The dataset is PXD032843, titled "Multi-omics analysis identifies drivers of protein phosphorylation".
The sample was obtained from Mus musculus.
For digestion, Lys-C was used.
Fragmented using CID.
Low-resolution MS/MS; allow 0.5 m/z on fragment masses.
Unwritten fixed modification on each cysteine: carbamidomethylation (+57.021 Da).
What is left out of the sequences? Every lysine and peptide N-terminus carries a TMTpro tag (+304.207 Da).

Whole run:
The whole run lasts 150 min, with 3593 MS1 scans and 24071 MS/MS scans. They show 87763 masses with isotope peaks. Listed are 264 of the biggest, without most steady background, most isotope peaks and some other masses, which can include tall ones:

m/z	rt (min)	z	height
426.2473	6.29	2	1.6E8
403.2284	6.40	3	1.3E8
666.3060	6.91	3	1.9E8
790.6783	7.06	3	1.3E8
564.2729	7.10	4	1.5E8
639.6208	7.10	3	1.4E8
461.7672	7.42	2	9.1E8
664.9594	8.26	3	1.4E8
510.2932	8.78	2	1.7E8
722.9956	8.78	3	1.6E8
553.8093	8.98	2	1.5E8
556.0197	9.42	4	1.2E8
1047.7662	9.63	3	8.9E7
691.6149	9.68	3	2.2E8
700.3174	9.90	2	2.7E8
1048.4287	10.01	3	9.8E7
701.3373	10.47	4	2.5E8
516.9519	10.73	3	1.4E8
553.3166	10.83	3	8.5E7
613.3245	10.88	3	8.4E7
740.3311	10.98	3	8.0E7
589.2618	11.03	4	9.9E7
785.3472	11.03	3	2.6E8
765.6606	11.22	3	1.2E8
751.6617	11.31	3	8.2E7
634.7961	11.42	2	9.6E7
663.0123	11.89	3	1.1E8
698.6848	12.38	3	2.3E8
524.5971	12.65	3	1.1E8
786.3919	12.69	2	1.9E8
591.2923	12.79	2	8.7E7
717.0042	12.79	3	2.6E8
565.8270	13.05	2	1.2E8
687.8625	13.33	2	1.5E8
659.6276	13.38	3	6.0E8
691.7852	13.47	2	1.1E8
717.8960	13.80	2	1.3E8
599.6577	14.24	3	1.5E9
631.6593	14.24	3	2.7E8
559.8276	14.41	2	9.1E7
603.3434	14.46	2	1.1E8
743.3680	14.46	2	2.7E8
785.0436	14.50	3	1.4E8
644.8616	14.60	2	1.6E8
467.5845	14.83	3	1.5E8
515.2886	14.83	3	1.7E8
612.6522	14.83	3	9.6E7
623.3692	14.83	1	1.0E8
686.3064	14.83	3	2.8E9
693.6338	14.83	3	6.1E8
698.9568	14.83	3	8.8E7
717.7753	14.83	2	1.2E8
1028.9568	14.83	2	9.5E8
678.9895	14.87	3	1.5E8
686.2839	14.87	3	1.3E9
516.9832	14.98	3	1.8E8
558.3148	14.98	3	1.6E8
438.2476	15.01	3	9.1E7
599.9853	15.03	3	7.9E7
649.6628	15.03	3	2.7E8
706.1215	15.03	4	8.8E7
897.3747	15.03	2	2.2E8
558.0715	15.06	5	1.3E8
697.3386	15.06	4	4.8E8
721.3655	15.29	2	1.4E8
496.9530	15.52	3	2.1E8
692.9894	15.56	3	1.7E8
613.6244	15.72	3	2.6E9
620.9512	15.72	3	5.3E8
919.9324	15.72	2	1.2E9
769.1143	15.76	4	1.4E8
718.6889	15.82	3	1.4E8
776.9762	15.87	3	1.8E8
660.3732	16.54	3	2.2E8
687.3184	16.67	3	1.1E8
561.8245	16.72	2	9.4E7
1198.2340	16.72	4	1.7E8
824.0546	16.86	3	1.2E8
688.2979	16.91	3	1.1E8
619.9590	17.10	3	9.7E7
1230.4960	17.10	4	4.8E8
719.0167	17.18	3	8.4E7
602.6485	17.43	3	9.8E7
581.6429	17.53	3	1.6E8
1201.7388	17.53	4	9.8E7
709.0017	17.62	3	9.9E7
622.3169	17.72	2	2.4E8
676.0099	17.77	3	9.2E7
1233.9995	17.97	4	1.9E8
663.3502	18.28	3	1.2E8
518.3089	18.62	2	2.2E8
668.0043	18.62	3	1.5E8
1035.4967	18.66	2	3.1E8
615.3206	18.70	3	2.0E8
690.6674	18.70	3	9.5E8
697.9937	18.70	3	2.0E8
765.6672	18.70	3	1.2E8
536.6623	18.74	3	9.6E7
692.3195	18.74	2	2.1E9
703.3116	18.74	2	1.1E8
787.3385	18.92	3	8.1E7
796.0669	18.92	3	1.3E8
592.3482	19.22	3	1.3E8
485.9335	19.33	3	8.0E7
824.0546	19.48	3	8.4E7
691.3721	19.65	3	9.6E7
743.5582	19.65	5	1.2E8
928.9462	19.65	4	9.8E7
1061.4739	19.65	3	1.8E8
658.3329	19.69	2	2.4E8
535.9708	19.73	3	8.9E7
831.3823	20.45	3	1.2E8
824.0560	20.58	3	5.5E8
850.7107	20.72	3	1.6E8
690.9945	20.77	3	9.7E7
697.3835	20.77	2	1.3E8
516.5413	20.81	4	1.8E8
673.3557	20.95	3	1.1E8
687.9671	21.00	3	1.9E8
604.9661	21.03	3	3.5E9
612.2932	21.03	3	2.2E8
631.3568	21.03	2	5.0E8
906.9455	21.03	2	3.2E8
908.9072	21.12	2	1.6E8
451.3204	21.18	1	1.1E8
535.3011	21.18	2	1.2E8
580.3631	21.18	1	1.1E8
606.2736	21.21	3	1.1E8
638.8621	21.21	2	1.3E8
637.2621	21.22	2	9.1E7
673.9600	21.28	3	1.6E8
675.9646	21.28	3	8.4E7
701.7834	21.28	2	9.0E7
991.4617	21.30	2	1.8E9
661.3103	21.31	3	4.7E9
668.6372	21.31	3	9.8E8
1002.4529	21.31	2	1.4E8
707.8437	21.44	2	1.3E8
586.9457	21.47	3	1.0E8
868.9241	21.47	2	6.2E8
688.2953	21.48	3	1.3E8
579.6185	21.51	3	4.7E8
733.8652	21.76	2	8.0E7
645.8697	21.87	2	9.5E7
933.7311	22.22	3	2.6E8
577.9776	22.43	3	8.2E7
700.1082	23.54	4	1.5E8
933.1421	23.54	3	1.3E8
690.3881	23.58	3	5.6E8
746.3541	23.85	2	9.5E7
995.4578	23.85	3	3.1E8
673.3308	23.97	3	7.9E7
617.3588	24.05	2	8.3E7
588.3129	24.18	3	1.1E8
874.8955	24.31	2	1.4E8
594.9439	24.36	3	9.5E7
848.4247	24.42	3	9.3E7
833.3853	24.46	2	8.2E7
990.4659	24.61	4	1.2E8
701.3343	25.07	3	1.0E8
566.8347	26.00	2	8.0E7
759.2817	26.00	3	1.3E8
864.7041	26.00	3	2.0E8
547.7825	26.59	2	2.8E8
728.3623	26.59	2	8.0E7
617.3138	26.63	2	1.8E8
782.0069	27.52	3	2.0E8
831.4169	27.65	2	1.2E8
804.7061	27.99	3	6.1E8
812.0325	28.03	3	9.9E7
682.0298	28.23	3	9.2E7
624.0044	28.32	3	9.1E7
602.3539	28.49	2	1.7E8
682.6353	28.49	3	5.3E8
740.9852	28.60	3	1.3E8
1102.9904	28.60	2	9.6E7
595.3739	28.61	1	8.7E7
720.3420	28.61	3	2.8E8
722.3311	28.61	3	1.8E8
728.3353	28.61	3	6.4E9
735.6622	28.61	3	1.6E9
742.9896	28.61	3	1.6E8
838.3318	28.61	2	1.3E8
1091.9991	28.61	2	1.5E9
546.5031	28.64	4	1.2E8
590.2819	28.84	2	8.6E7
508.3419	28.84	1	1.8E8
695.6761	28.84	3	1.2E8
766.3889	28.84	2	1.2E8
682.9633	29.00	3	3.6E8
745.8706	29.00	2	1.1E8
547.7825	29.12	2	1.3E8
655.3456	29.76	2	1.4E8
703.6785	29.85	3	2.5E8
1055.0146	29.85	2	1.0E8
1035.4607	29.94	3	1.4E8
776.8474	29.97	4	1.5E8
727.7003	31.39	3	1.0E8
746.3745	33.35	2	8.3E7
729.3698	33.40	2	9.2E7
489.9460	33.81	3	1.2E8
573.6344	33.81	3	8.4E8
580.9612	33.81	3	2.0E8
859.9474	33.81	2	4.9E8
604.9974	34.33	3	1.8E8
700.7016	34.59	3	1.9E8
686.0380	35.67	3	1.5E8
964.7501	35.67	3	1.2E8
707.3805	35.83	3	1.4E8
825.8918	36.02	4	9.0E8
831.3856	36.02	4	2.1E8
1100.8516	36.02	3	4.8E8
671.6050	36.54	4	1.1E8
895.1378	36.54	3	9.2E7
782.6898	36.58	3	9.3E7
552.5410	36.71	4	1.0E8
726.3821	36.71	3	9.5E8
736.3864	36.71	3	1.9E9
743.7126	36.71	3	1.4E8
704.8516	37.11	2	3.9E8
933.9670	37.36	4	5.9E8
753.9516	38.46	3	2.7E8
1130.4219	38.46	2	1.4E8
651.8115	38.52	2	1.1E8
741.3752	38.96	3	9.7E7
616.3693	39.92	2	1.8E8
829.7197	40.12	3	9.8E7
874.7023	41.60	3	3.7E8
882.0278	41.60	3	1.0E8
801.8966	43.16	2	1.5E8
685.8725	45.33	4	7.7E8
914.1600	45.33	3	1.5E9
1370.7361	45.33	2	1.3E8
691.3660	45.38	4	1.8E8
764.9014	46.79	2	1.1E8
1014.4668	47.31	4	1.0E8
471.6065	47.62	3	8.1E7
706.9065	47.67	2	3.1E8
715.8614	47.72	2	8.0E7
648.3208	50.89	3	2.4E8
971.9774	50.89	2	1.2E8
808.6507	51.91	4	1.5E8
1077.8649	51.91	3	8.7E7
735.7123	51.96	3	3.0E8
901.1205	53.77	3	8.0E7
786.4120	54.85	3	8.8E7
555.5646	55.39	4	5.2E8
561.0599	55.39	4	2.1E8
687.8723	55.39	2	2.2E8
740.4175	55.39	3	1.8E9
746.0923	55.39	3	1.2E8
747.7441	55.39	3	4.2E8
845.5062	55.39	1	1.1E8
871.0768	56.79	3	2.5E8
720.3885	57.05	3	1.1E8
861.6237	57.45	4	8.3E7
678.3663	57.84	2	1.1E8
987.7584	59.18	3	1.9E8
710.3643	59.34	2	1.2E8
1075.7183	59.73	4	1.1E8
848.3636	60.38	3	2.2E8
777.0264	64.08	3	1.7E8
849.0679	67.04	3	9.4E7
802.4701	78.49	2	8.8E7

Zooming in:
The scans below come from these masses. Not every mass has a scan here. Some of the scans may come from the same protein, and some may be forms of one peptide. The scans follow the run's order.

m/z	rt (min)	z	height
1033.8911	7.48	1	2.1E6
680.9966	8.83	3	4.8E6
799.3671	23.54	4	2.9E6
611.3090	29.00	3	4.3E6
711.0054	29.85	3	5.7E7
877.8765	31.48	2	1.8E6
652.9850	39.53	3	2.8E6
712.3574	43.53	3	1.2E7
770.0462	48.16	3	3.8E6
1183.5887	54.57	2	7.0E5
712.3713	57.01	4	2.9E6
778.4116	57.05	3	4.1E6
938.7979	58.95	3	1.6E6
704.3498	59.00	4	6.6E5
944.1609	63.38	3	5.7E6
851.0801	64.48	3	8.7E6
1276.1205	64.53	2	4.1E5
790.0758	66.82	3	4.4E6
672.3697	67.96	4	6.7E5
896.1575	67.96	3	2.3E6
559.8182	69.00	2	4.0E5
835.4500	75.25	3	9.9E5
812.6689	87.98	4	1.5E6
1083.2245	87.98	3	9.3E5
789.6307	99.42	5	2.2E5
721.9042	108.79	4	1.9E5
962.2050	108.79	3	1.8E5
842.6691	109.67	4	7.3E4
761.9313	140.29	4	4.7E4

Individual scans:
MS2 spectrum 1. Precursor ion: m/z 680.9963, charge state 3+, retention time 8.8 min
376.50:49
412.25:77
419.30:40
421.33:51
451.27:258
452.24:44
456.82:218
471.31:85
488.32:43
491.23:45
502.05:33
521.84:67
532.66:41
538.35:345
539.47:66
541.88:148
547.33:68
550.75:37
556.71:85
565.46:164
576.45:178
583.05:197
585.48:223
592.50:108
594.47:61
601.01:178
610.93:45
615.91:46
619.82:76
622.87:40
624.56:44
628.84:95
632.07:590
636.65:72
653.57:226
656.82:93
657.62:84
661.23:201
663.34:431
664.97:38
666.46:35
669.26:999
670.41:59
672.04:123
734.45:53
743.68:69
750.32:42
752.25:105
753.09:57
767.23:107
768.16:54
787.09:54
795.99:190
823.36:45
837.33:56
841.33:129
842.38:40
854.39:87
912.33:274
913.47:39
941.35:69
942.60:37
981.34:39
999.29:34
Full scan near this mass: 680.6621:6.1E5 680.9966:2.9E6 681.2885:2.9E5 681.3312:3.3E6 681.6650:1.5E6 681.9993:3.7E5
Fragment assignments: 451.27 [y1] | 538.35 [y2] | 767.23 [y4] | 854.39 [y5] | 941.35 [y6] | 471.31 [y6(2+)] | 521.84 [y7(2+)] | 565.46 [y8(2+)] | 601.01 [y9(2+)] | 419.30 [b1] | 841.33 [b5] | 912.33 [b6] | 456.82 [b6(2+)] | 550.75 [b8(2+)] | 795.99 [b13(2+)] | 750.32 [y4-17] | 488.32 [b2-98] | 823.36 [b5-18] | 541.88 [b8-18(2+)] | 628.84 [b10-18(2+)] | 752.25 [b4-18 or b12(2+)] | 452.24 [y1 M+1] | 539.47 [y2 M+1] | 768.16 [y4 M+1] | 842.38 [b5 M+1] | 913.47 [b6 M+1]
First choice: NS[+79.9663]PSAASTSSNDSK (95%)
From: Arginine-glutamic acid dipeptide repeats protein (Rere, Q80TZ9)

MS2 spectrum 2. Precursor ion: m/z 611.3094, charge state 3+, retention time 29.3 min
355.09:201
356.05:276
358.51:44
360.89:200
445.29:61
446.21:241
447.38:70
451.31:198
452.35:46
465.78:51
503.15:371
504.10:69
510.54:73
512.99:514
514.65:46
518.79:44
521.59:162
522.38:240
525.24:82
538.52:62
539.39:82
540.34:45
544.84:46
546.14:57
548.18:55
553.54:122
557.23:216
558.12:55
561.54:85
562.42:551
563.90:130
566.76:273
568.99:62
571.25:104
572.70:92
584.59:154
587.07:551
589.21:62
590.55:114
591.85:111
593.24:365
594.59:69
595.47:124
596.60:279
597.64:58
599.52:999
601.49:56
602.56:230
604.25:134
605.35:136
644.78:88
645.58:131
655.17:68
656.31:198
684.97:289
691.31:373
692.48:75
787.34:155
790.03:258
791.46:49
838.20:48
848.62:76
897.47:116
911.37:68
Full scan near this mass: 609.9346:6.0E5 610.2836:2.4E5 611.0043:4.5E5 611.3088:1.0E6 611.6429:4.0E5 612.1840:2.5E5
Fragment assignments: 446.21 [y4] | 503.15 [y5] | 604.25 [y6] | 691.31 [y7] | 571.25 [b8(2+)] | 911.37 [b6-18] | 512.99 [b7-18(2+)] | 522.38 [b8-98(2+)] | 562.42 [b8-18(2+)] | 656.31 [b10-18(2+)] | 644.78 [b11-98(2+)] | 684.97 [b11-18(2+)] | 605.35 [precursor-18(3+)] | 447.38 [y4 M+1] | 504.10 [y5 M+1] | 692.48 [y7 M+1]
First choice: ATSPS[+79.9663]TLVSTGPSSR (45%); ATS[+79.9663]PSTLVSTGPSSR (25%); ATSPST[+79.9663]LVSTGPSSR (20%); AT[+79.9663]SPSTLVSTGPSSR (5%)
From: Microtubule-associated protein 4 (Map4, P27546)

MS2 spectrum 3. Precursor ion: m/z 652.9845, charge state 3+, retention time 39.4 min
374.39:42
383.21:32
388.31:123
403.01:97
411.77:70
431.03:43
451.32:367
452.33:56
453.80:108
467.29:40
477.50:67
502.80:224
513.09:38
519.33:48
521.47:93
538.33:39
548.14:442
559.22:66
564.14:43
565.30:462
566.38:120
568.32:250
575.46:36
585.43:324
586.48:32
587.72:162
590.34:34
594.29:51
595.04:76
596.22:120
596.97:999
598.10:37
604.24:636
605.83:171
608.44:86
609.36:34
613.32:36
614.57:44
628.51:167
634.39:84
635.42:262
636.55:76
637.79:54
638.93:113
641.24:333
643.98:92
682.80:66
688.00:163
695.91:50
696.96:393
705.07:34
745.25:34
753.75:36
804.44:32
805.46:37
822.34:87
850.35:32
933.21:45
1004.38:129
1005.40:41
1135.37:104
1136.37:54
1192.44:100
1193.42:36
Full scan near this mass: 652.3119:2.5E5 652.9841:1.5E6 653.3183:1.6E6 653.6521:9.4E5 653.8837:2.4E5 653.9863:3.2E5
Fragment assignments: 451.32 [y1] | 565.30 [y2] | 383.21 [y4(2+)] | 822.34 [y5] | 411.77 [y5(2+)] | 477.50 [y6(2+)] | 1004.38 [b6] | 502.80 [b6(2+)] | 1135.37 [b7] | 568.32 [b7(2+)] | 1192.44 [b8] | 596.97 [b8(2+)] | 696.96 [b10(2+)] | 753.75 [b11(2+)] | 634.39 [y3-18] | 804.44 [y5-18] | 805.46 [y5-17] | 453.80 [b6-98(2+)] | 519.33 [b7-98(2+)] | 559.22 [b7-18(2+)] | 548.14 [b8-98(2+)] | 587.72 [b8-18(2+)] | 604.24 [b9-98(2+)] | 688.00 [b10-18(2+)] | 452.33 [y1 M+1] | 566.38 [y2 M+1] | 1005.40 [b6 M+1] | 1136.37 [b7 M+1] | 1193.42 [b8 M+1]
First choice: S[+79.9663]QSMDAMGLSNK (55%); SQS[+79.9663]MDAMGLSNK (40%)
From: Rap1 GTPase-activating protein 1 (Rap1gap, A2ALS5)

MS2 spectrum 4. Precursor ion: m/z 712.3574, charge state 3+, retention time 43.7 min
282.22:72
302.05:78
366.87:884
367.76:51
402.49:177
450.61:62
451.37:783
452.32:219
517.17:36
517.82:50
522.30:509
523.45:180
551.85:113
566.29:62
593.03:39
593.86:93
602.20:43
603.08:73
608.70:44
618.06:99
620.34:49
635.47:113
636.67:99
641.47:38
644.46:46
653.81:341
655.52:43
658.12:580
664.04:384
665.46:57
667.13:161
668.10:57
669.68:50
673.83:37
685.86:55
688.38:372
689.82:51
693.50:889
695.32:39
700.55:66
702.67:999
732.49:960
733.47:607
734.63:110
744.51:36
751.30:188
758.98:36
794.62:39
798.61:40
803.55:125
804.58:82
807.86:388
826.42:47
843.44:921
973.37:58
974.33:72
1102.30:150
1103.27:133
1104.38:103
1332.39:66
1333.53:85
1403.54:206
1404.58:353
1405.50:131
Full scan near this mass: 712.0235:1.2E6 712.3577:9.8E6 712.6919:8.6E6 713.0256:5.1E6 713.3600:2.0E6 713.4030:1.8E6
Fragment assignments: 451.37 [y1] | 522.30 [y2] | 635.47 [y3] | 732.49 [y4] | 366.87 [y4(2+)] | 803.55 [y5] | 402.49 [y5(2+)] | 517.17 [y7(2+)] | 973.37 [b6] | 1102.30 [b7] | 551.85 [b7(2+)] | 602.20 [b8(2+)] | 1332.39 [b9] | 667.13 [b9(2+)] | 1403.54 [b10] | 702.67 [b10(2+)] | 751.30 [b11(2+)] | 700.55 [y11-18(2+)] | 620.34 [b3-98] | 618.06 [b9-98(2+)] | 693.50 [b10-18(2+)] | 452.32 [y1 M+1] | 523.45 [y2 M+1] | 804.58 [y5 M+1] | 1103.27 [b7 M+1]
First choice: DMS[+79.9663]PSAETEAPLAK (85%); DMSPS[+79.9663]AETEAPLAK (15%)
From: Microtubule-associated protein 4 (Map4, P27546)

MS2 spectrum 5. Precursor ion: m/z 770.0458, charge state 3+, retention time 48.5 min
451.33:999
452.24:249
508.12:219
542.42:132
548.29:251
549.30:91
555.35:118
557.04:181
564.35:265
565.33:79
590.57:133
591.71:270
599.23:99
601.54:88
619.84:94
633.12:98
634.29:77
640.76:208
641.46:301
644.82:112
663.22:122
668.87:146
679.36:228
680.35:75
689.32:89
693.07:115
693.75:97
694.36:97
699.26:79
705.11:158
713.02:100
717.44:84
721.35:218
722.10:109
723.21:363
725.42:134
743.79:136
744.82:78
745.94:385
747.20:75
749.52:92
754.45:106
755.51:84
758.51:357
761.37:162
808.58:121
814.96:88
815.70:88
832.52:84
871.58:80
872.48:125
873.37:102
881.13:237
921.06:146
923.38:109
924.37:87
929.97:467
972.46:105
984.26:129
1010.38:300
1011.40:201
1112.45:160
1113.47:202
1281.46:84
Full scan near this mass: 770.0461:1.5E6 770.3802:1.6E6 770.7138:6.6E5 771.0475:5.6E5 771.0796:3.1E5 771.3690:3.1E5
Fragment assignments: 451.33 [y1] | 564.35 [y2] | 679.36 [y3] | 923.38 [y5] | 1010.38 [y6] | 555.35 [y7(2+)] | 599.23 [y8(2+)] | 881.13 [y14(2+)] | 548.29 [b1] | 1112.45 [b7] | 693.75 [b10(2+)] | 640.76 [b9-18(2+)] | 694.36 [a3] | 452.24 [y1 M+1] | 549.30 [b1 M+1] | 565.33 [y2 M+1] | 680.35 [y3 M+1] | 1011.40 [y6 M+1]
First choice: Y[+79.9663]SSVYGASVSDEDLK (45%); YSS[+79.9663]VYGASVSDEDLK (30%); YS[+79.9663]SVYGASVSDEDLK (15%); YSSVY[+79.9663]GASVSDEDLK (10%)
From: MICOS complex subunit Mic19 (Chchd3, Q9CRB9)

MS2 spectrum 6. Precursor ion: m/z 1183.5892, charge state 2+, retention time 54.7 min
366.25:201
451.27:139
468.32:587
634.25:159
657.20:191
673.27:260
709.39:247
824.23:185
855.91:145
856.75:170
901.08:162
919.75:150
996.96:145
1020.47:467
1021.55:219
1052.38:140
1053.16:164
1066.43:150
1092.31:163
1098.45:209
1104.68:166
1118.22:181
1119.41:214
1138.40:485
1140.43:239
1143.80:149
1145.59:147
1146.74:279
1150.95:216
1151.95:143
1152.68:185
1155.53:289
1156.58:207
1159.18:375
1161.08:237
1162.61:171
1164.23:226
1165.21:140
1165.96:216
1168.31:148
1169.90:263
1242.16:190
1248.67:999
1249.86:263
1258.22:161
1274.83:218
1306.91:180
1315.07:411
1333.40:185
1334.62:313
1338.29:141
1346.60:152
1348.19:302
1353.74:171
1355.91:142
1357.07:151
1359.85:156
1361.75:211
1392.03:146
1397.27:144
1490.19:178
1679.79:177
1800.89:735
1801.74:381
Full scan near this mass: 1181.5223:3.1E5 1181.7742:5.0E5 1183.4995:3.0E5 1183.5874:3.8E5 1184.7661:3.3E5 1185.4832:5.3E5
Fragment assignments: 451.27 [y1] | 709.39 [y3] | 1248.67 [y8] | 1361.75 [y9] | 468.32 [b1] | 1800.89 [y14-98] | 901.08 [y14-98(2+)] | 634.25 [b3-98] | 1020.47 [b7-98] | 1021.55 [b7-98 M+1] | 1249.86 [y8 M+1]
First choice: YPS[+79.9663]GSEIPVVEDEEK (55%); YPSGS[+79.9663]EIPVVEDEEK (45%)
From: Supervillin (Svil, Q8K4L3)

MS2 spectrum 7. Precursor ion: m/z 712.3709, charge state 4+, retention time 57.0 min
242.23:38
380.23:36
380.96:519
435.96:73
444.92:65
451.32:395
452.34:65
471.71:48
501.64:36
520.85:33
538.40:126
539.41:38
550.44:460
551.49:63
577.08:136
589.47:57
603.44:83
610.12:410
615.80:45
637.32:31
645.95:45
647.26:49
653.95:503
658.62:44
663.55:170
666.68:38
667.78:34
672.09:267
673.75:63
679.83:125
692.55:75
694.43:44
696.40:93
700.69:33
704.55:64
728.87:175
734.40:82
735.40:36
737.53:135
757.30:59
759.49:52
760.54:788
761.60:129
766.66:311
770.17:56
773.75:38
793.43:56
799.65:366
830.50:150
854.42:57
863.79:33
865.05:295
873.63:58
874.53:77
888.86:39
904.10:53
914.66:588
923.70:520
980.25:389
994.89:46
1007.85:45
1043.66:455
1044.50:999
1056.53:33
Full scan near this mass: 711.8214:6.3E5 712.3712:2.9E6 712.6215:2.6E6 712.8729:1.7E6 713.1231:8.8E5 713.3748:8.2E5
Fragment assignments: 451.32 [y1] | 550.44 [y2] | 663.55 [y3] | 760.54 [y4] | 380.96 [y4(2+)] | 830.50 [b13(2+)] | 923.70 [b15(2+)] | 980.25 [b16(2+)] | 904.10 [y14-98(2+)] | 603.44 [b10-98(2+)] | 865.05 [b14-18(2+)] | 914.66 [b15-18(2+)] | 994.89 [b17-98(2+)] | 1043.66 [b18-98(2+)] | 452.34 [y1 M+1] | 551.49 [y2 M+1] | 761.60 [y4 M+1]
First choice: STSSAM[+15.9949]GGS[+79.9663]HQDLSVIQPIVK (70%); STS[+79.9663]SAM[+15.9949]GGSHQDLSVIQPIVK (10%); STSS[+79.9663]AM[+15.9949]GGSHQDLSVIQPIVK (10%); ST[+79.9663]SSAM[+15.9949]GGSHQDLSVIQPIVK (5%)
From: Rab-3A-interacting protein (Rab3ip, Q68EF0)

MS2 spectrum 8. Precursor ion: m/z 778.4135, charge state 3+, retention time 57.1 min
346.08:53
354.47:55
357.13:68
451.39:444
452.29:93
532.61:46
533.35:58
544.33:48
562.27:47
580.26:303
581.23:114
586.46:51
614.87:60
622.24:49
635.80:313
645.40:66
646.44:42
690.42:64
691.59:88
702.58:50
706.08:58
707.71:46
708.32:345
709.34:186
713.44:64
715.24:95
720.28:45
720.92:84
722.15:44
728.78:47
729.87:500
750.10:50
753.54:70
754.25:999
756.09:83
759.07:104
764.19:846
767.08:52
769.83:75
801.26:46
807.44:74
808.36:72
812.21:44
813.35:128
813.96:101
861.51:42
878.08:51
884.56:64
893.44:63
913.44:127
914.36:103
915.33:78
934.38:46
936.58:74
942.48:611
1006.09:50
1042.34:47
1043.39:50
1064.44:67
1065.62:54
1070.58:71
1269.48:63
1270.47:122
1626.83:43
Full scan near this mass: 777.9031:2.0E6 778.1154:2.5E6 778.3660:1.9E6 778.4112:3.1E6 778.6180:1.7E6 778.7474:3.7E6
Fragment assignments: 451.39 [y1] | 580.26 [y2] | 708.32 [y3] | 807.44 [y4] | 936.58 [y5] | 1064.44 [y6] | 913.44 [b6] | 1042.34 [b7] | 1269.48 [b9] | 635.80 [b9(2+)] | 764.19 [b11(2+)] | 813.35 [b12(2+)] | 562.27 [y2-18] | 645.40 [b4-98] | 586.46 [b9-98(2+)] | 715.24 [b11-98(2+) or a4] | 452.29 [y1 M+1] | 581.23 [y2 M+1] | 709.34 [y3 M+1] | 1065.62 [y6 M+1]
First choice: SS[+79.9663]AIGIENIQEVQEK (80%); S[+79.9663]SAIGIENIQEVQEK (15%)
From: Rap1 GTPase-activating protein 1 (Rap1gap, A2ALS5)

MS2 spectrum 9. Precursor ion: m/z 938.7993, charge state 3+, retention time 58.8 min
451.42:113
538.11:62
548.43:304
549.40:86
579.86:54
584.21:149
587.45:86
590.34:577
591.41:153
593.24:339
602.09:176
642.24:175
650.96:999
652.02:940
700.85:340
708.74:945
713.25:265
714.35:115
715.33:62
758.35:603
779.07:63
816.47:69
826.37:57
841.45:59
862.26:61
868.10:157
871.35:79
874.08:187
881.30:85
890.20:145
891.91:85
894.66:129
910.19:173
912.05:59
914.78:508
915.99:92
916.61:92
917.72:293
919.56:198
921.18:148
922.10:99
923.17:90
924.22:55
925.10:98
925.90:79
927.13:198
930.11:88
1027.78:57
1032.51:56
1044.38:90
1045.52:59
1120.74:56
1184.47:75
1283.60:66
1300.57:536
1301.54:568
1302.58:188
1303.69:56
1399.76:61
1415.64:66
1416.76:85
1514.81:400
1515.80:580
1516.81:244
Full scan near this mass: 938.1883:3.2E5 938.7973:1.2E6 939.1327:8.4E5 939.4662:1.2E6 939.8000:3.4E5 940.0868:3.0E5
Fragment assignments: 451.42 [y1] | 548.43 [y2] | 816.47 [y4] | 1032.51 [y6] | 1300.57 [y9] | 650.96 [y9(2+)] | 1399.76 [y10] | 590.34 [b3] | 587.45 [b8(2+)] | 1415.64 [b10] | 708.74 [b10(2+)] | 1514.81 [b11] | 758.35 [b11(2+)] | 891.91 [b14(2+)] | 1283.60 [y9-17] | 602.09 [y9-98(2+) or y8(2+)] | 549.40 [y2 M+1] | 591.41 [b3 M+1]
First choice: DVAPPMEEEIVPGNDTTS[+79.9663]PK (95%)
From: Microtubule-associated protein 4 (Map4, P27546)

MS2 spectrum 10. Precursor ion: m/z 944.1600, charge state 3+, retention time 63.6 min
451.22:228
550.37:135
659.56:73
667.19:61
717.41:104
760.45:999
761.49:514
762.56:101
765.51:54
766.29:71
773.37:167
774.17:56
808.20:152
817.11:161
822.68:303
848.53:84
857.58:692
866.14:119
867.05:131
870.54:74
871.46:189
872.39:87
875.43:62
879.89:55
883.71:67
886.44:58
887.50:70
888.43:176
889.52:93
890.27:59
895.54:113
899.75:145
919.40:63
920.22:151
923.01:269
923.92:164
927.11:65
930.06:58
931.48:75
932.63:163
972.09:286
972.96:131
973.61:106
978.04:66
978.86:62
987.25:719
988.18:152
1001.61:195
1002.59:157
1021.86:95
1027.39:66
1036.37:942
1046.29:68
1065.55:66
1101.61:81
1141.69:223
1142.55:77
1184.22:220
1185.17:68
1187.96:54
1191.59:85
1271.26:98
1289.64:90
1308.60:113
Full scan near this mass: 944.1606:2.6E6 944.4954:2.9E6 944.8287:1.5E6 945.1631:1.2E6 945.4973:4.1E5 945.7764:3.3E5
Fragment assignments: 451.22 [y1] | 550.37 [y2] | 760.45 [y4] | 888.43 [y5] | 1001.61 [y6] | 667.19 [b4] | 766.29 [b12(2+)] | 822.68 [b13(2+)] | 972.09 [b16(2+)] | 1036.37 [b17(2+)] | 870.54 [y5-18] | 871.46 [y5-17] | 875.43 [y13-98(2+)] | 932.63 [y15-98(2+)] | 659.56 [b11-98(2+)] | 773.37 [b13-98(2+)] | 817.11 [b14-98(2+)] | 923.01 [b16-98(2+)] | 987.25 [b17-98(2+)] | 1141.69 [b20-98(2+)] | 866.14 [b14(2+) or b15-98(2+)] | 761.49 [y4 M+1] | 872.39 [y5-17 M+1] | 889.52 [y5 M+1] | 1002.59 [y6 M+1]
First choice: STSSAMGGS[+79.9663]HQDLSVIQPIVK (80%); STSS[+79.9663]AMGGSHQDLSVIQPIVK (5%); STS[+79.9663]SAMGGSHQDLSVIQPIVK (5%)
From: Rab-3A-interacting protein (Rab3ip, Q68EF0)

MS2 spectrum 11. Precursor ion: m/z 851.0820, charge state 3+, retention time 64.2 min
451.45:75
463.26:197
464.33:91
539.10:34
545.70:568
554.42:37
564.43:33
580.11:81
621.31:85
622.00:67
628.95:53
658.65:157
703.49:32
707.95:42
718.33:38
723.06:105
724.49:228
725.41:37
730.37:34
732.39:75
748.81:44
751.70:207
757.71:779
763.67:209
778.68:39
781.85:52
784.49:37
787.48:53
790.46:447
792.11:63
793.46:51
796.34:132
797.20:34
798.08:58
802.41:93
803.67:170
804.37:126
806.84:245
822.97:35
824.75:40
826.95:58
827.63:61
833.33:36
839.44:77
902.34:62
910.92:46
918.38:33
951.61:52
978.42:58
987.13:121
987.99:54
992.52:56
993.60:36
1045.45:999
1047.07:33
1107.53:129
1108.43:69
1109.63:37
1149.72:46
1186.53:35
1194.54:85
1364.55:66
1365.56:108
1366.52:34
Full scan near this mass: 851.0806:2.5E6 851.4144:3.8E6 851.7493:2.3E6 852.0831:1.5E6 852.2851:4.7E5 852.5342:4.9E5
Fragment assignments: 463.26 [y4] | 992.52 [y6] | 545.70 [y7(2+)] | 628.95 [y8(2+)] | 787.48 [y11(2+)] | 978.42 [b5] | 1107.53 [b6] | 1194.54 [b7] | 1045.45 [b12(2+)] | 580.11 [y8-98(2+)] | 1364.55 [b9-98] | 723.06 [y10(2+) or b9-18(2+)] | 993.60 [y6 M+1] | 1108.43 [b6 M+1]
First choice: DDQEWESTS[+79.9663]PPKPTVF (95%)
From: Death-associated protein 1 (Dap, Q91XC8)

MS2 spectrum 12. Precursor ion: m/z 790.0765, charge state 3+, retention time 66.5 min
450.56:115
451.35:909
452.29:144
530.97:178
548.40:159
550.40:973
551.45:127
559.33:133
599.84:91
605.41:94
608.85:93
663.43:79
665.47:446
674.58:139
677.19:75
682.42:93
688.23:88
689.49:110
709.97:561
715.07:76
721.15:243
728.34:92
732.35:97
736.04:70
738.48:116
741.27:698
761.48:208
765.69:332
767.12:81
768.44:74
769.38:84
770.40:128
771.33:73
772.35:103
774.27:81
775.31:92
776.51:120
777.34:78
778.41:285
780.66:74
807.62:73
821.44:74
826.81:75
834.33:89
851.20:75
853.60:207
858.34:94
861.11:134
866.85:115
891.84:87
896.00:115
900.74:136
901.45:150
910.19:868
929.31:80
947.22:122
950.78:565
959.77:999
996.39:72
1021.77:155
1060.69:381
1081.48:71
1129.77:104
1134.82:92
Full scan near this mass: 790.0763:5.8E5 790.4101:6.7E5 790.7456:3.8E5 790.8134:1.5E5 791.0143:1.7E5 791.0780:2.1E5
Fragment assignments: 451.35 [y1] | 550.40 [y2] | 663.43 [y3] | 1021.77 [y7] | 1134.82 [y8] | 559.33 [b2] | 775.31 [b4] | 1060.69 [b7] | 674.58 [b10(2+)] | 709.97 [b11(2+)] | 910.19 [b15(2+)] | 959.77 [b16(2+)] | 548.40 [b3-98] | 858.34 [b5-18] | 665.47 [b10-18(2+)] | 689.49 [b12-98(2+)] | 861.11 [b15-98(2+)] | 778.41 [b5-98 or y4] | 950.78 [y6 or b16-18(2+)] | 452.29 [y1 M+1] | 551.45 [y2 M+1]
First choice: SS[+79.9663]SETALSSLAGDDIVK (50%); SSS[+79.9663]ETALSSLAGDDIVK (30%); S[+79.9663]SSETALSSLAGDDIVK (15%)
From: Cerebellar degeneration-related protein 2 (Cdr2, P97817)

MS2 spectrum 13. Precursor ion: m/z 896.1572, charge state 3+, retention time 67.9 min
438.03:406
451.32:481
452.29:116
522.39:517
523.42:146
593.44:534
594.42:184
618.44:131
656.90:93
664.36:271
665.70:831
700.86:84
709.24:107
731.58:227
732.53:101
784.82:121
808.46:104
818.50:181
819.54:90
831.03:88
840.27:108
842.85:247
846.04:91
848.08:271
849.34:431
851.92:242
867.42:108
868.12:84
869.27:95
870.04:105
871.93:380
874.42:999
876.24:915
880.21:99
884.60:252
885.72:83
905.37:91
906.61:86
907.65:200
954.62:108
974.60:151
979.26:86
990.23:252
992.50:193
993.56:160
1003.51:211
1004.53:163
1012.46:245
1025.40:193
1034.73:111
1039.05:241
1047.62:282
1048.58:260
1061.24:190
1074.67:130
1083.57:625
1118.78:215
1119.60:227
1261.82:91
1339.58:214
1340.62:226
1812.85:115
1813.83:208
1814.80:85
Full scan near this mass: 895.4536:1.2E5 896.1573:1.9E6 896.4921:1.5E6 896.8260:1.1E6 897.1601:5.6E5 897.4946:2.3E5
Fragment assignments: 451.32 [y1] | 522.39 [y2] | 593.44 [y3] | 664.36 [y4] | 874.42 [y6] | 438.03 [y6(2+)] | 665.70 [y10(2+)] | 848.08 [y13(2+)] | 618.44 [b3] | 731.58 [b4] | 818.50 [b5] | 992.50 [b7] | 1812.85 [b14] | 1047.62 [b17(2+)] | 1118.78 [b19(2+)] | 974.60 [b7-18] | 452.29 [y1 M+1] | 523.42 [y2 M+1] | 594.42 [y3 M+1] | 732.53 [b4 M+1] | 819.54 [b5 M+1]
First choice: TLVLSSSPTS[+79.9663]PTQEPLAAAK (65%); TLVLSSSPT[+79.9663]SPTQEPLAAAK (15%); TLVLSSS[+79.9663]PTSPTQEPLAAAK (15%)
From: Rab-3A-interacting protein (Rab3ip, Q68EF0)

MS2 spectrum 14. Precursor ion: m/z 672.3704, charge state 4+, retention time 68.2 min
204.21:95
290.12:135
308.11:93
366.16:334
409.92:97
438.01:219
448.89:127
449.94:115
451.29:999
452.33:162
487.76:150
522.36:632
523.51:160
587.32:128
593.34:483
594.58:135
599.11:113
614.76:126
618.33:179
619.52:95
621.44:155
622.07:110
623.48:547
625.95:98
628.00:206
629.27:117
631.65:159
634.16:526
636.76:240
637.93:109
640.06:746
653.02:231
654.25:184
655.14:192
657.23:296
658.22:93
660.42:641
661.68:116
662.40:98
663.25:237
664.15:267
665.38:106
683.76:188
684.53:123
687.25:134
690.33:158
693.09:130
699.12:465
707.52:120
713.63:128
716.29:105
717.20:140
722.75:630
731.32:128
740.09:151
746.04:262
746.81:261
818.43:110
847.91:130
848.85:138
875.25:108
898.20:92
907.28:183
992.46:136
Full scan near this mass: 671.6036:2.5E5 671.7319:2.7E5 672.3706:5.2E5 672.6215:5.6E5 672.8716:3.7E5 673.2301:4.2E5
Fragment assignments: 451.29 [y1] | 522.36 [y2] | 593.34 [y3] | 847.91 [y13(2+)] | 618.33 [b3] | 366.16 [b4(2+)] | 818.43 [b5] | 992.46 [b7] | 452.33 [y1 M+1] | 523.51 [y2 M+1] | 619.52 [b3 M+1]
First choice: TLVLSSSPTS[+79.9663]PTQEPLAAAK (50%); TLVLSSS[+79.9663]PTSPTQEPLAAAK (30%); TLVLSS[+79.9663]SPTSPTQEPLAAAK (10%); TLVLSSSPT[+79.9663]SPTQEPLAAAK (5%)
From: Rab-3A-interacting protein (Rab3ip, Q68EF0)

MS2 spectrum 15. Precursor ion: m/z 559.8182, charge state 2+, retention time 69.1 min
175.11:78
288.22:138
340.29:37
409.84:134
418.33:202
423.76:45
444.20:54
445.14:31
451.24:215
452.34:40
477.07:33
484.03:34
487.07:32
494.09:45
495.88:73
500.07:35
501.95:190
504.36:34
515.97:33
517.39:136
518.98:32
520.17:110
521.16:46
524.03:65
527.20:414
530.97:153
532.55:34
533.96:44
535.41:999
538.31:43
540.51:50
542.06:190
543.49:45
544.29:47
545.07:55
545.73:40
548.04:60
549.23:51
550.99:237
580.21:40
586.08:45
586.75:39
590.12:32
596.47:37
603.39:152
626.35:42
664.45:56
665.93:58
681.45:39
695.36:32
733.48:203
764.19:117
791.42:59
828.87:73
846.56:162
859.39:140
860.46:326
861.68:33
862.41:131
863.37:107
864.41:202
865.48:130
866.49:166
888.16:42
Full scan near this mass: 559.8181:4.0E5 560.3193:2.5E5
Fragment assignments: nothing assigned
First choice: no reliable match

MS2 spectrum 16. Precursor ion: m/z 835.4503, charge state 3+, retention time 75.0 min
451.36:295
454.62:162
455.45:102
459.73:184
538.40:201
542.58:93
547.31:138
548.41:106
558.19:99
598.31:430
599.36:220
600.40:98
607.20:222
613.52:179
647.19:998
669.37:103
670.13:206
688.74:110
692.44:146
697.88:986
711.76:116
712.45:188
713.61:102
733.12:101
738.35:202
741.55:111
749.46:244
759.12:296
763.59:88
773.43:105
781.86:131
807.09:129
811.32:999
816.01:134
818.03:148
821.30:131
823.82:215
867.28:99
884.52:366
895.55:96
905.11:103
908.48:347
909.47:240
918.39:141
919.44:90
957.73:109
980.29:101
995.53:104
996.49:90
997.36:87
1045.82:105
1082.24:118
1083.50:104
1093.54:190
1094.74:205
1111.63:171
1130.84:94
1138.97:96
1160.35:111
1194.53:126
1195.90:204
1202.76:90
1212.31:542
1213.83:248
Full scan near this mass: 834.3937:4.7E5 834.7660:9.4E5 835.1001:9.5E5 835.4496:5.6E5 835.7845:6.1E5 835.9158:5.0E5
Fragment assignments: 451.36 [y1] | 538.40 [y2] | 811.32 [y4] | 908.48 [y5] | 995.53 [y6] | 647.19 [y9(2+)] | 697.88 [y10(2+)] | 980.29 [y15(2+)] | 1111.63 [b8] | 1093.54 [b8-18] | 598.31 [y8(2+) or b9-18(2+)] | 909.47 [y5 M+1]
First choice: GLAS[+79.9663]PTSITPISSPLCSK (80%); GLASPT[+79.9663]SITPISSPLCSK (5%); GLASPTS[+79.9663]ITPISSPLCSK (5%)
From: Supervillin (Svil, Q8K4L3)

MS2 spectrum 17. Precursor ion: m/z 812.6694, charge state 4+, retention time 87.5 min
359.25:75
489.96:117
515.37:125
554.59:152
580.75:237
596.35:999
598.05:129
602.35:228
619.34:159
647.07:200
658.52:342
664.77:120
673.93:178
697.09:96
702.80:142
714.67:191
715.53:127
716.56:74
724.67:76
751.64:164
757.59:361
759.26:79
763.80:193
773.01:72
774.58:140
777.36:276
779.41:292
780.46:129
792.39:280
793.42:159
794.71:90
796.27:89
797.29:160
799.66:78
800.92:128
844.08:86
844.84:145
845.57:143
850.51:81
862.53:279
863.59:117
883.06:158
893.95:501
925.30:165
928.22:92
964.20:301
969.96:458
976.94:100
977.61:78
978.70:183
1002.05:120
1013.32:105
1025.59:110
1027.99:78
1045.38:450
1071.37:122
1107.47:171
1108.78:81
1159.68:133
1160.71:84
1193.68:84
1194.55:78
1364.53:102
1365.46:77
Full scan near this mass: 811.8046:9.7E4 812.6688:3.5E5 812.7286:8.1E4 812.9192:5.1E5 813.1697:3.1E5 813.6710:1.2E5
Relative to scan 11, the neutral mass is about 696.42 Da heavier. The peaks in common include that scan's b6, b7 and b12(2+). Shifted by that mass, divided by the ion's charge: scan 11's y4 to 1159.68 (y11 here), y7(2+) to 893.95 (y14(2+) here), y8(2+) to 976.94 (y15(2+) here).
Fragment assignments: 359.25 [y3] | 515.37 [y5] | 602.35 [y6] | 862.53 [y8] | 1159.68 [y11] | 893.95 [y14(2+)] | 596.35 [y14(3+)] | 976.94 [y15(2+)] | 1027.99 [y16(2+)] | 1071.37 [y17(2+)] | 714.67 [y17(3+)] | 757.59 [y18(3+)] | 792.39 [b4] | 1107.47 [b6] | 1194.55 [b7] | 1045.38 [b12(2+)] | 1193.68 [b15(2+)] | 928.22 [y15-98(2+)] | 978.70 [y16-98(2+)] | 1364.53 [b9-98] | 793.42 [b4 M+1] | 863.59 [y8 M+1] | 1160.71 [y11 M+1] | 1365.46 [b9-98 M+1]
First choice: DDQEWESTS[+79.9663]PPKPTVFISGVIAR (95%)
From: Death-associated protein 1 (Dap, Q91XC8)

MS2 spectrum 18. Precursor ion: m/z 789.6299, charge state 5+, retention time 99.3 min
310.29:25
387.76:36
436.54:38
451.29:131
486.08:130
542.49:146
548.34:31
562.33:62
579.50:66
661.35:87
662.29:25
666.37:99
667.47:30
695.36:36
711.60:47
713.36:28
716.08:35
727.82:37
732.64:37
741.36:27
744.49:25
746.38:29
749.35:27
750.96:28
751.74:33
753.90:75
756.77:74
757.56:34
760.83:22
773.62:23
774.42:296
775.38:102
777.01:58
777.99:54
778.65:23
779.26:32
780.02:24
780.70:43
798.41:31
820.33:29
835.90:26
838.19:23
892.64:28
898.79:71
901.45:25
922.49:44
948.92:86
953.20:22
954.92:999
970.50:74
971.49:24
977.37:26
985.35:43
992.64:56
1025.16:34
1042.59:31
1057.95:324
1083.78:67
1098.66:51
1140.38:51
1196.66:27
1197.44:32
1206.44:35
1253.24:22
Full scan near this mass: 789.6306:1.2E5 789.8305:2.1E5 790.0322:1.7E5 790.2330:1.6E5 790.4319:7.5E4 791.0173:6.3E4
Fragment assignments: 451.29 [y1] | 666.37 [y3] | 892.64 [y5] | 1057.95 [y23(3+)] | 661.35 [b3] | 774.42 [b4] | 970.50 [b6] | 486.08 [b6(2+)] | 1083.78 [b7] | 542.49 [b7(2+)] | 948.92 [y20-17(3+) or y20-18(3+)] | 954.92 [b12(2+) or y20(3+)] | 662.29 [b3 M+1] | 667.47 [y3 M+1] | 775.38 [b4 M+1] | 971.49 [b6 M+1]
First choice: QEVLPVLPAPQKES[+79.9663]AEQEGFADILSQK (80%); QEVLPVLPAPQKESAEQEGFADILS[+79.9663]QK (15%)
From: Endoplasmic reticulum mannosyl-oligosaccharide 1,2-alpha-mannosidase (Man1b1, A2AJ15)

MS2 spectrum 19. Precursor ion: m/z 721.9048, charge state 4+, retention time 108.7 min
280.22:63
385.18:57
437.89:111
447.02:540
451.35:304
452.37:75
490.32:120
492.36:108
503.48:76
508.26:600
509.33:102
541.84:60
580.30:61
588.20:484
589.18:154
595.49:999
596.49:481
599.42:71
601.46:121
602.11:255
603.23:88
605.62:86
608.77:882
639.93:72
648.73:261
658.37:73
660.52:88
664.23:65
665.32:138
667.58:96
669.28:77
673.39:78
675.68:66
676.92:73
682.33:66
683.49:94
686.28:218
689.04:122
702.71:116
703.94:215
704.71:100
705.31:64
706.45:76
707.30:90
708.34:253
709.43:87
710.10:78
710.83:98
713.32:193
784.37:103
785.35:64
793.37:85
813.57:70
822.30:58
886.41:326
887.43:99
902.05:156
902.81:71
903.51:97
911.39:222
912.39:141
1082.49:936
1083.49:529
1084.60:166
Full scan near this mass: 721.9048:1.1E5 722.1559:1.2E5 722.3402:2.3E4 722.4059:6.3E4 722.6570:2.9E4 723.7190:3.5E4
Fragment assignments: 451.35 [y1] | 508.26 [y2] | 595.49 [y3] | 708.34 [y4] | 447.02 [y6(2+)] | 503.48 [y7(2+)] | 902.05 [y14(2+)] | 886.41 [b5] | 1082.49 [b7] | 490.32 [y2-18] | 673.39 [b10-98(2+)] | 452.37 [y1 M+1] | 509.33 [y2 M+1] | 596.49 [y3 M+1] | 709.43 [y4 M+1] | 887.43 [b5 M+1] | 1083.49 [b7 M+1]
First choice: EEPPEPVPS[+79.9663]PIIPILPSISGK (85%); EEPPEPVPSPIIPILPS[+79.9663]ISGK (10%)
From: Histone-lysine N-methyltransferase 2C (Kmt2c, Q8BRH4)

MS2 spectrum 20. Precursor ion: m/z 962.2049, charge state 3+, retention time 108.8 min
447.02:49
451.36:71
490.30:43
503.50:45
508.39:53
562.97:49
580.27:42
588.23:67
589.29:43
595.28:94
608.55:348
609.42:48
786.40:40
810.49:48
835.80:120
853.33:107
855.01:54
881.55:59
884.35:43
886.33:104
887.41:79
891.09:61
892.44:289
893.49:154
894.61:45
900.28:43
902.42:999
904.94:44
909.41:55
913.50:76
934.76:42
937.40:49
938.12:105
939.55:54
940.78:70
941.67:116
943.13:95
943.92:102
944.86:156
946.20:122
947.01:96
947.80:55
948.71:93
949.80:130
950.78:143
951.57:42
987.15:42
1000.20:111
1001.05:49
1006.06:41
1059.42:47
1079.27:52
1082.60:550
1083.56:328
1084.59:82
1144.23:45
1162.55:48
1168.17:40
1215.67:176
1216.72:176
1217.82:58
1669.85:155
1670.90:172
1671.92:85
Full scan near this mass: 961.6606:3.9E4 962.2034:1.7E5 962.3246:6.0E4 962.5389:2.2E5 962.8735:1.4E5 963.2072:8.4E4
The same neutral mass as scan 19, in a different charge state and at about the same time. Recurring here: scan 19's b5, b7, y1, y2, y3 and y14(2+).
Fragment assignments: 451.36 [y1] | 508.39 [y2] | 595.28 [y3] | 892.44 [y6] | 1215.67 [y9] | 608.55 [y9(2+)] | 853.33 [y13(2+)] | 902.42 [y14(2+)] | 1000.20 [y16(2+)] | 886.33 [b5] | 1082.60 [b7] | 1669.85 [b12] | 835.80 [b12(2+)] | 490.30 [y2-18] | 786.40 [b12-98(2+)] | 893.49 [y6 M+1] | 1083.56 [b7 M+1] | 1670.90 [b12 M+1]
First choice: EEPPEPVPS[+79.9663]PIIPILPSISGK (99%)
From: Histone-lysine N-methyltransferase 2C (Kmt2c, Q8BRH4)

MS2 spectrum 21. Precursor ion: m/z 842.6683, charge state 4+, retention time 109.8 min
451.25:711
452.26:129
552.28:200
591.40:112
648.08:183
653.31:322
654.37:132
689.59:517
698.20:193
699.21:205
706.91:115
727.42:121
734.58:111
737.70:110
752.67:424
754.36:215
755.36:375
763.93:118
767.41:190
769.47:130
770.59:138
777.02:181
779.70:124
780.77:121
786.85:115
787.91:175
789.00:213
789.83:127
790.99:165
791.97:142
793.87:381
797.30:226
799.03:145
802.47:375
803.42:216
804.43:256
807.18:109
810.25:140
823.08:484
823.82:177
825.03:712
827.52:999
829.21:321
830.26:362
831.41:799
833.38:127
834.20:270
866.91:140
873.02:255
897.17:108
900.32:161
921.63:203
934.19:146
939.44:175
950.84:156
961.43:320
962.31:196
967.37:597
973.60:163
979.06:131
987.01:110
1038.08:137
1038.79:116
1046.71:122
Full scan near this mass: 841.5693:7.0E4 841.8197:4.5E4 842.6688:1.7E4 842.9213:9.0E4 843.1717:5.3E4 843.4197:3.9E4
Fragment assignments: 451.25 [y1] | 552.28 [y2] | 653.31 [y3] | 752.67 [y4] | 921.63 [y14(2+)] | 810.25 [b5] | 939.44 [b6] | 979.06 [b15(2+)] | 987.01 [y15(2+) or b16-98(2+)] | 452.26 [y1 M+1] | 654.37 [y3 M+1]
First choice: AAS[+79.9663]PVEELLTMEDEGNSDMLVVTTK (90%)
From: Tax1-binding protein 1 homolog (Tax1bp1, Q3UKC1)

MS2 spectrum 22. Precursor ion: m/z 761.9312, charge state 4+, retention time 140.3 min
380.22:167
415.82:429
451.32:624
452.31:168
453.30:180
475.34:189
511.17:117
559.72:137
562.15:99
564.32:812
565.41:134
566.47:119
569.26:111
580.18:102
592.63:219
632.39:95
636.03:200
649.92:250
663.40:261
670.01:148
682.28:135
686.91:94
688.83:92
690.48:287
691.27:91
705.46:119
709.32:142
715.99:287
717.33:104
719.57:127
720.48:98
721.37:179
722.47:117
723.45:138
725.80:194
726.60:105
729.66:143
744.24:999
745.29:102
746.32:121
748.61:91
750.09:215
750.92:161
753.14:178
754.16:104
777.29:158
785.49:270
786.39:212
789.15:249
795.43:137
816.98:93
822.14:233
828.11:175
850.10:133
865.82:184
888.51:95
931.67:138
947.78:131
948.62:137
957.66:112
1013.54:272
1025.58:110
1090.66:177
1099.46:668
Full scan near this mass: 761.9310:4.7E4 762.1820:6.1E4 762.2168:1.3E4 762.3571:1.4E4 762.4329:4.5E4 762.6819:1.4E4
Fragment assignments: 451.32 [y1] | 564.32 [y2] | 663.40 [y3] | 931.67 [y15(2+)] | 475.34 [b2] | 690.48 [b5] | 785.49 [b14(2+)] | 850.10 [b15(2+)] | 1013.54 [b18(2+) or y16(2+)] | 1099.46 [y18(2+) or b20(2+)] | 452.31 [y1 M+1] | 565.41 [y2 M+1]
First choice: AVSGASAGDYSDAIETLLTAIAVIK (98%)
From: Cleavage and polyadenylation specificity factor subunit 7 (Cpsf7, Q8BTV2)

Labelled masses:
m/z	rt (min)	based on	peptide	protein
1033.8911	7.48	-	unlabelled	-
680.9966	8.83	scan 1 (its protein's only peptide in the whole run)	NS[+79.9663]PSAASTSSNDSK	Rere (rests on one peptide)
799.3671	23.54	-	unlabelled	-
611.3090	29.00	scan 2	ATSPS[+79.9663]TLVSTGPSSR (site uncertain)	Map4
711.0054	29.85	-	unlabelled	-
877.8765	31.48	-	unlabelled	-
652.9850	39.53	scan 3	S[+79.9663]QSMDAMGLSNK (site uncertain)	Rap1gap
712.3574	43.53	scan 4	DMS[+79.9663]PSAETEAPLAK (site uncertain)	Map4
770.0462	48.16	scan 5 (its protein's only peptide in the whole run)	Y[+79.9663]SSVYGASVSDEDLK (site uncertain)	Chchd3 (rests on one peptide)
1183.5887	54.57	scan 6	YPS[+79.9663]GSEIPVVEDEEK (site uncertain)	Svil
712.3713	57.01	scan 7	STSSAM[+15.9949]GGS[+79.9663]HQDLSVIQPIVK (site uncertain)	Rab3ip
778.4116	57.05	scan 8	SS[+79.9663]AIGIENIQEVQEK (site uncertain)	Rap1gap
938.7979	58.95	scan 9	DVAPPMEEEIVPGNDTTS[+79.9663]PK	Map4
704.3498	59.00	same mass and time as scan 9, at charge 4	DVAPPMEEEIVPGNDTTS[+79.9663]PK	Map4
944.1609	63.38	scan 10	STSSAMGGS[+79.9663]HQDLSVIQPIVK (site uncertain)	Rab3ip
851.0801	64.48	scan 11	DDQEWESTS[+79.9663]PPKPTVF	Dap
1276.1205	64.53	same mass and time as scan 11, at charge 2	DDQEWESTS[+79.9663]PPKPTVF	Dap
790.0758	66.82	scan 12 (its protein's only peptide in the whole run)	SS[+79.9663]SETALSSLAGDDIVK (site uncertain)	Cdr2 (rests on one peptide)
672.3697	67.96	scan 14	TLVLSSSPTS[+79.9663]PTQEPLAAAK (site uncertain)	Rab3ip
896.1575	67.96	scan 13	TLVLSSSPTS[+79.9663]PTQEPLAAAK (site uncertain)	Rab3ip
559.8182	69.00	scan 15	unlabelled	-
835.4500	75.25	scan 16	GLAS[+79.9663]PTSITPISSPLCSK (site uncertain)	Svil
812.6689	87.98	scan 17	DDQEWESTS[+79.9663]PPKPTVFISGVIAR	Dap
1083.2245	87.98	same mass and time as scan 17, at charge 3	DDQEWESTS[+79.9663]PPKPTVFISGVIAR	Dap
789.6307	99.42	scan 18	QEVLPVLPAPQKES[+79.9663]AEQEGFADILSQK (site uncertain)	Man1b1
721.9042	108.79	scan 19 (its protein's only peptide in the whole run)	EEPPEPVPS[+79.9663]PIIPILPSISGK (site uncertain)	Kmt2c (rests on one peptide)
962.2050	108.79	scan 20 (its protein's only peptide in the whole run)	EEPPEPVPS[+79.9663]PIIPILPSISGK	Kmt2c (rests on one peptide)
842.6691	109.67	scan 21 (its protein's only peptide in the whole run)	AAS[+79.9663]PVEELLTMEDEGNSDMLVVTTK	Tax1bp1 (rests on one peptide)
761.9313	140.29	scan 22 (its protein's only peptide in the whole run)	AVSGASAGDYSDAIETLLTAIAVIK	Cpsf7 (rests on one peptide)

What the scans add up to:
- Scans 2, 4 and 9: 3 peptides of Microtubule-associated protein 4 (Map4, P27546). These scans cover residues 328-347, 515-528 and 783-797 of its 1125 residues.
- Scans 3 and 8: 2 peptides of Rap1 GTPase-activating protein 1 (Rap1gap, A2ALS5). These scans cover residues 439-450 and 498-512 of its 663 residues.
- Scans 6 and 16: 2 peptides of Supervillin (Svil, Q8K4L3). These scans cover residues 630-644 and 1178-1195 of its 2170 residues.
- Scans 7, 10, 13 and 14: 2 peptides of Rab-3A-interacting protein (Rab3ip, Q68EF0). These scans cover residues 209-228 and 240-260 of its 428 residues.
- Scans 11 and 17: 2 peptides of Death-associated protein 1 (Dap, Q91XC8). These scans cover residues 43-65 of its 102 residues.